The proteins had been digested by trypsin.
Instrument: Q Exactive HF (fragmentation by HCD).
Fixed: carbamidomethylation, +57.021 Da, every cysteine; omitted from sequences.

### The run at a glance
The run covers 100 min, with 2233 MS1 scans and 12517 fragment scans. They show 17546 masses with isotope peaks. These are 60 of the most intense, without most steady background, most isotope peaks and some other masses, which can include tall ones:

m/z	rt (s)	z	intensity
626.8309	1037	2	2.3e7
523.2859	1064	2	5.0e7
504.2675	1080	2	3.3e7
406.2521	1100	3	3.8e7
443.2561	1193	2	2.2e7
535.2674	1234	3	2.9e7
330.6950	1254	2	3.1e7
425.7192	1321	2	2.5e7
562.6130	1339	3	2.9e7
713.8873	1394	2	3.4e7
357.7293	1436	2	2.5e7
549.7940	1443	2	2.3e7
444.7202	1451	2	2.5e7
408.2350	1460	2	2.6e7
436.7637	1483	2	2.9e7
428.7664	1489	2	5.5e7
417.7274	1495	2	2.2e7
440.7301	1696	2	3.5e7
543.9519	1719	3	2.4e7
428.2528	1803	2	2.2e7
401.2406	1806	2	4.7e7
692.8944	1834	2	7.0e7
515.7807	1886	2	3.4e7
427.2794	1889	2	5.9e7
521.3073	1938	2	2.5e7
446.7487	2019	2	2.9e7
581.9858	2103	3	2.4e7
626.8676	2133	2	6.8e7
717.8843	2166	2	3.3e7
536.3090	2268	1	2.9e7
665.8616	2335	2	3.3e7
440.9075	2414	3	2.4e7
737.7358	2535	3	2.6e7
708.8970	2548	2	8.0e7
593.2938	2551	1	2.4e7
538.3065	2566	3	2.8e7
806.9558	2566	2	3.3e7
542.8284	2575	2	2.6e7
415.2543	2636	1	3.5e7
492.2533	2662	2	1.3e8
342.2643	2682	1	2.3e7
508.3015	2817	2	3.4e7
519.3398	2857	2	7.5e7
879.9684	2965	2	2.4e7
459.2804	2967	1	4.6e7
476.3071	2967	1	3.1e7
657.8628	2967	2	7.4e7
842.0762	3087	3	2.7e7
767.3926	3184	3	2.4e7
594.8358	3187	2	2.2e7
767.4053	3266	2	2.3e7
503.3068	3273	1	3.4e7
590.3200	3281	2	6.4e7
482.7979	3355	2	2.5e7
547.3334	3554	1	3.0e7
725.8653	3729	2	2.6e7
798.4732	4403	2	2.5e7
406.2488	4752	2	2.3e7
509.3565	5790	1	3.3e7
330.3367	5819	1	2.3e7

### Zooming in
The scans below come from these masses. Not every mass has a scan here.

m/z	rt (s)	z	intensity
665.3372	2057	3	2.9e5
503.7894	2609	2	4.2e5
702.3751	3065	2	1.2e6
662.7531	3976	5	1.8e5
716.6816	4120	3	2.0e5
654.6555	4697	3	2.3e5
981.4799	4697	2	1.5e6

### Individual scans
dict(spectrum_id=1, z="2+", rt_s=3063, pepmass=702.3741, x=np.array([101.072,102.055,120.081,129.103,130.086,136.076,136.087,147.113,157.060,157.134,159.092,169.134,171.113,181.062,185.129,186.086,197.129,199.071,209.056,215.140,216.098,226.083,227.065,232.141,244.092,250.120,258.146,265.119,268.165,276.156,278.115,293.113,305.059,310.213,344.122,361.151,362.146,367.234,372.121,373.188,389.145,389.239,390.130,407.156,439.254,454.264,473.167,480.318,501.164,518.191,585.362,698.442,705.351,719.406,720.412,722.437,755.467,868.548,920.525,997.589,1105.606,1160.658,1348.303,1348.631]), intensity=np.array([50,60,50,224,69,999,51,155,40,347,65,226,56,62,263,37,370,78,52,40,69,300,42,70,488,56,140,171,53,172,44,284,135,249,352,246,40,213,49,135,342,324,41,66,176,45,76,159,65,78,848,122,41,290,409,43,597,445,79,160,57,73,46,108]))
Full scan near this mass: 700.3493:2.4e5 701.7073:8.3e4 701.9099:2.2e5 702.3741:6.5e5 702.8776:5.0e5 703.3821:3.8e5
Marked peaks: 102.055 = a1, 129.103 = y1-H2O, 130.086 = y1-NH3, 136.076 = Imm-Y, 147.113 = y1, 169.134 = internal PV-CO, 171.113 = internal IG, 197.129 = internal PV, 216.098 = a2, 226.083 = b2-H2O, 227.065 = b2-NH3, 244.092 = b2, 250.120 = internal NY-CO, 258.146 = y2-H2O, 265.119 = internal YE-CO, 268.165 = internal GLP, 276.156 = y2, 278.115 = internal NY, 293.113 = internal YE, 310.213 = internal LPV, 367.234 = internal GLPV, 389.145 = b3-H2O, 389.239 = y3, 390.130 = b3-NH3, 407.156 = b3, 439.254 = internal PVIE, 518.191 = b4-H2O, 585.362 = y5, 698.442 = y6, 755.467 = y7, 868.548 = y8, 997.589 = y9, 1160.658 = y10
Best match: ENYEIGLPVIEK [0.99]

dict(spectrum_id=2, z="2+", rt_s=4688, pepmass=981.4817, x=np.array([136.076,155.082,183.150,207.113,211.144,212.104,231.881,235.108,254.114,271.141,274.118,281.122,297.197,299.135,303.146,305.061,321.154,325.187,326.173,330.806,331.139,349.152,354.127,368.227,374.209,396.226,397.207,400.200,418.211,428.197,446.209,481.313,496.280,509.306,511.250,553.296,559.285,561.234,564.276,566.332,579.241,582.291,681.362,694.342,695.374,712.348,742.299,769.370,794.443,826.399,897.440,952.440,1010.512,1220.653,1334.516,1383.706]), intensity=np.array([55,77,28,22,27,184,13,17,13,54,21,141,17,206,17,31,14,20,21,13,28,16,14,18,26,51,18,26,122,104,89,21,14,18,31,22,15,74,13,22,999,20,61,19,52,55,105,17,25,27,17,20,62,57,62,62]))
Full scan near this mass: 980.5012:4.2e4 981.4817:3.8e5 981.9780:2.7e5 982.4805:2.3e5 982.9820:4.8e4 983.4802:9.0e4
Marked peaks: 136.076 = Imm-Y, 155.082 = internal GP, 183.150 = internal PL-CO, 207.113 = internal SF-CO, 211.144 = internal PL, 212.104 = internal GGP, 235.108 = internal SF, 299.135 = internal PGGS, 325.187 = internal GGPL, 326.173 = internal DPL, 349.152 = internal GGSF, 374.209 = internal PLY, 397.207 = internal PLGE, 561.234 = y6-H2O, 579.241 = y6, 681.362 = b8, 742.299 = y7, 794.443 = b9, 952.440 = y9, 1010.512 = b11, 1220.653 = b13, 1383.706 = b14
Best match: VAGGPLGEITDPLYPGGSFD [0.90]

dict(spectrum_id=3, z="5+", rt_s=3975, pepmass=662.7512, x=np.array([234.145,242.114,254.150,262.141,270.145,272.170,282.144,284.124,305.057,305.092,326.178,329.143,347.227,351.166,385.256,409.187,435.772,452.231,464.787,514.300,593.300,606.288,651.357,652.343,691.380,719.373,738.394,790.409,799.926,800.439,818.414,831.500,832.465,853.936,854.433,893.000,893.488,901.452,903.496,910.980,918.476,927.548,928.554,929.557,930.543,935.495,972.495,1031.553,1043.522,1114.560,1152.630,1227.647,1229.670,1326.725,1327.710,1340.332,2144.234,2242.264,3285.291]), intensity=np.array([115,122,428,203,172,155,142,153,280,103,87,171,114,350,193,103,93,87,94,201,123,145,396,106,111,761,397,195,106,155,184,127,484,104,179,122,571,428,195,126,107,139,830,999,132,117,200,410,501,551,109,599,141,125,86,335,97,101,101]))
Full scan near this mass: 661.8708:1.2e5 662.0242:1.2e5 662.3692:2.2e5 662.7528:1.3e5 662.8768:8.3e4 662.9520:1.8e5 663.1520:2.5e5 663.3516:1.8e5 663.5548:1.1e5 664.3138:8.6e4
Marked peaks: 272.170 = y2, 385.256 = y3, 514.300 = y4, 606.288 = b5, 691.380 = a6, 719.373 = b6, 832.465 = b7, 854.433 = y16++, 903.496 = b8, 910.980 = y17++, 1031.553 = b9
Best match: FTNKDIIAQIVSASIAGDM(ox)ILASAYANELPR at M+1 [0.85]

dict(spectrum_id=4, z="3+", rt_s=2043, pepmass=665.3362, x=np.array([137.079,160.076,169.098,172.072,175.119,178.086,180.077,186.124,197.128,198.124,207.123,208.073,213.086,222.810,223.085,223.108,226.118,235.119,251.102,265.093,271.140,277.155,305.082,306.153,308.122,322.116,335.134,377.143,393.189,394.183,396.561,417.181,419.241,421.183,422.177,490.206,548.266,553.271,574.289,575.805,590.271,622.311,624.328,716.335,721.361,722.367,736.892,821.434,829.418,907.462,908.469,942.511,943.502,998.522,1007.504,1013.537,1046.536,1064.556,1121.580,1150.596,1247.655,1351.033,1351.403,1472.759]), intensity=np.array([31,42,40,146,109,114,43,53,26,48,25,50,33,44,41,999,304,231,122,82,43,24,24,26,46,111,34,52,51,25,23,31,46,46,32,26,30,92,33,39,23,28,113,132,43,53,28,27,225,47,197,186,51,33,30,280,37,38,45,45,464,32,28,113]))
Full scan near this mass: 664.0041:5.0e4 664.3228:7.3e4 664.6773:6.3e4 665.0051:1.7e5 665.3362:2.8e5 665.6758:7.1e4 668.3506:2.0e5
Marked peaks: 172.072 = internal GN, 175.119 = y1, 197.128 = internal VP, 198.124 = internal PQ-CO, 207.123 = internal PH-CO, 223.108 = a2, 226.118 = internal PQ, 235.119 = internal PH, 251.102 = b2, 271.140 = internal GNV, 277.155 = internal LY, 306.153 = internal PHA, 308.122 = b3, 335.134 = internal YGN, 419.241 = internal PHAI, 553.271 = y4, 575.805 = y9++, 624.328 = y10++, 716.335 = y5, 736.892 = y12++, 829.418 = y6, 942.511 = y7, 1013.537 = y8, 1150.596 = y9, 1247.655 = y10, 1472.759 = y12
Best match: SYGNVPQPHAILYYSQR at M+1 [0.75]; or SYGN(deam)VPQPHAILYYSQR [0.25]
The 1 Da shift has two readings: isotope or deamidation.

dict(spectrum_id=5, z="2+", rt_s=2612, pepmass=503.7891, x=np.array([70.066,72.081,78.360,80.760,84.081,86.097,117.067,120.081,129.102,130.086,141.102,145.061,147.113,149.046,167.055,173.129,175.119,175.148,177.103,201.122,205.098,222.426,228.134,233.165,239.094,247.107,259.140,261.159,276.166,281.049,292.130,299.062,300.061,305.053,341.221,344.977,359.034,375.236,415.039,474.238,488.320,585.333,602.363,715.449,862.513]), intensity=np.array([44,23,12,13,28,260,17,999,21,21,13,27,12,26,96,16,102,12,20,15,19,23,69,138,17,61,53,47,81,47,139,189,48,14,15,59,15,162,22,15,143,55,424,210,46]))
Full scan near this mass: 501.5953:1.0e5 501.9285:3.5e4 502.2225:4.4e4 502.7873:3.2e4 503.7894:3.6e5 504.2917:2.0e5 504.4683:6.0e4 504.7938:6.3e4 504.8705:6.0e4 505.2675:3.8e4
Marked peaks: 72.081 = Imm-V, 86.097 = Imm-L/I, 117.067 = a2, 120.081 = Imm-F, 145.061 = b2, 173.129 = internal VT-CO, 175.119 = y1, 177.103 = internal GF-CO, 201.122 = internal VT, 205.098 = internal GF, 228.134 = internal IN, 233.165 = internal FI-CO, 259.140 = y2-NH3, 261.159 = internal FI, 276.166 = y2, 292.130 = b3, 341.221 = internal INL, 375.236 = y3, 488.320 = y4, 585.333 = y5-NH3, 602.363 = y5, 715.449 = y6, 862.513 = y7
Best match: SGFINLVTR [0.99]

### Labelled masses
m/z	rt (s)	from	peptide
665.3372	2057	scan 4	SYGNVPQPHAILYYSQR at M+1 (uncertain)
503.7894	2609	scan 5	SGFINLVTR
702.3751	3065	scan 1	ENYEIGLPVIEK
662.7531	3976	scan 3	FTNKDIIAQIVSASIAGDM(ox)ILASAYANELPR at M+1
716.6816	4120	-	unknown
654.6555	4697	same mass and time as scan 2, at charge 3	VAGGPLGEITDPLYPGGSFD
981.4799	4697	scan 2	VAGGPLGEITDPLYPGGSFD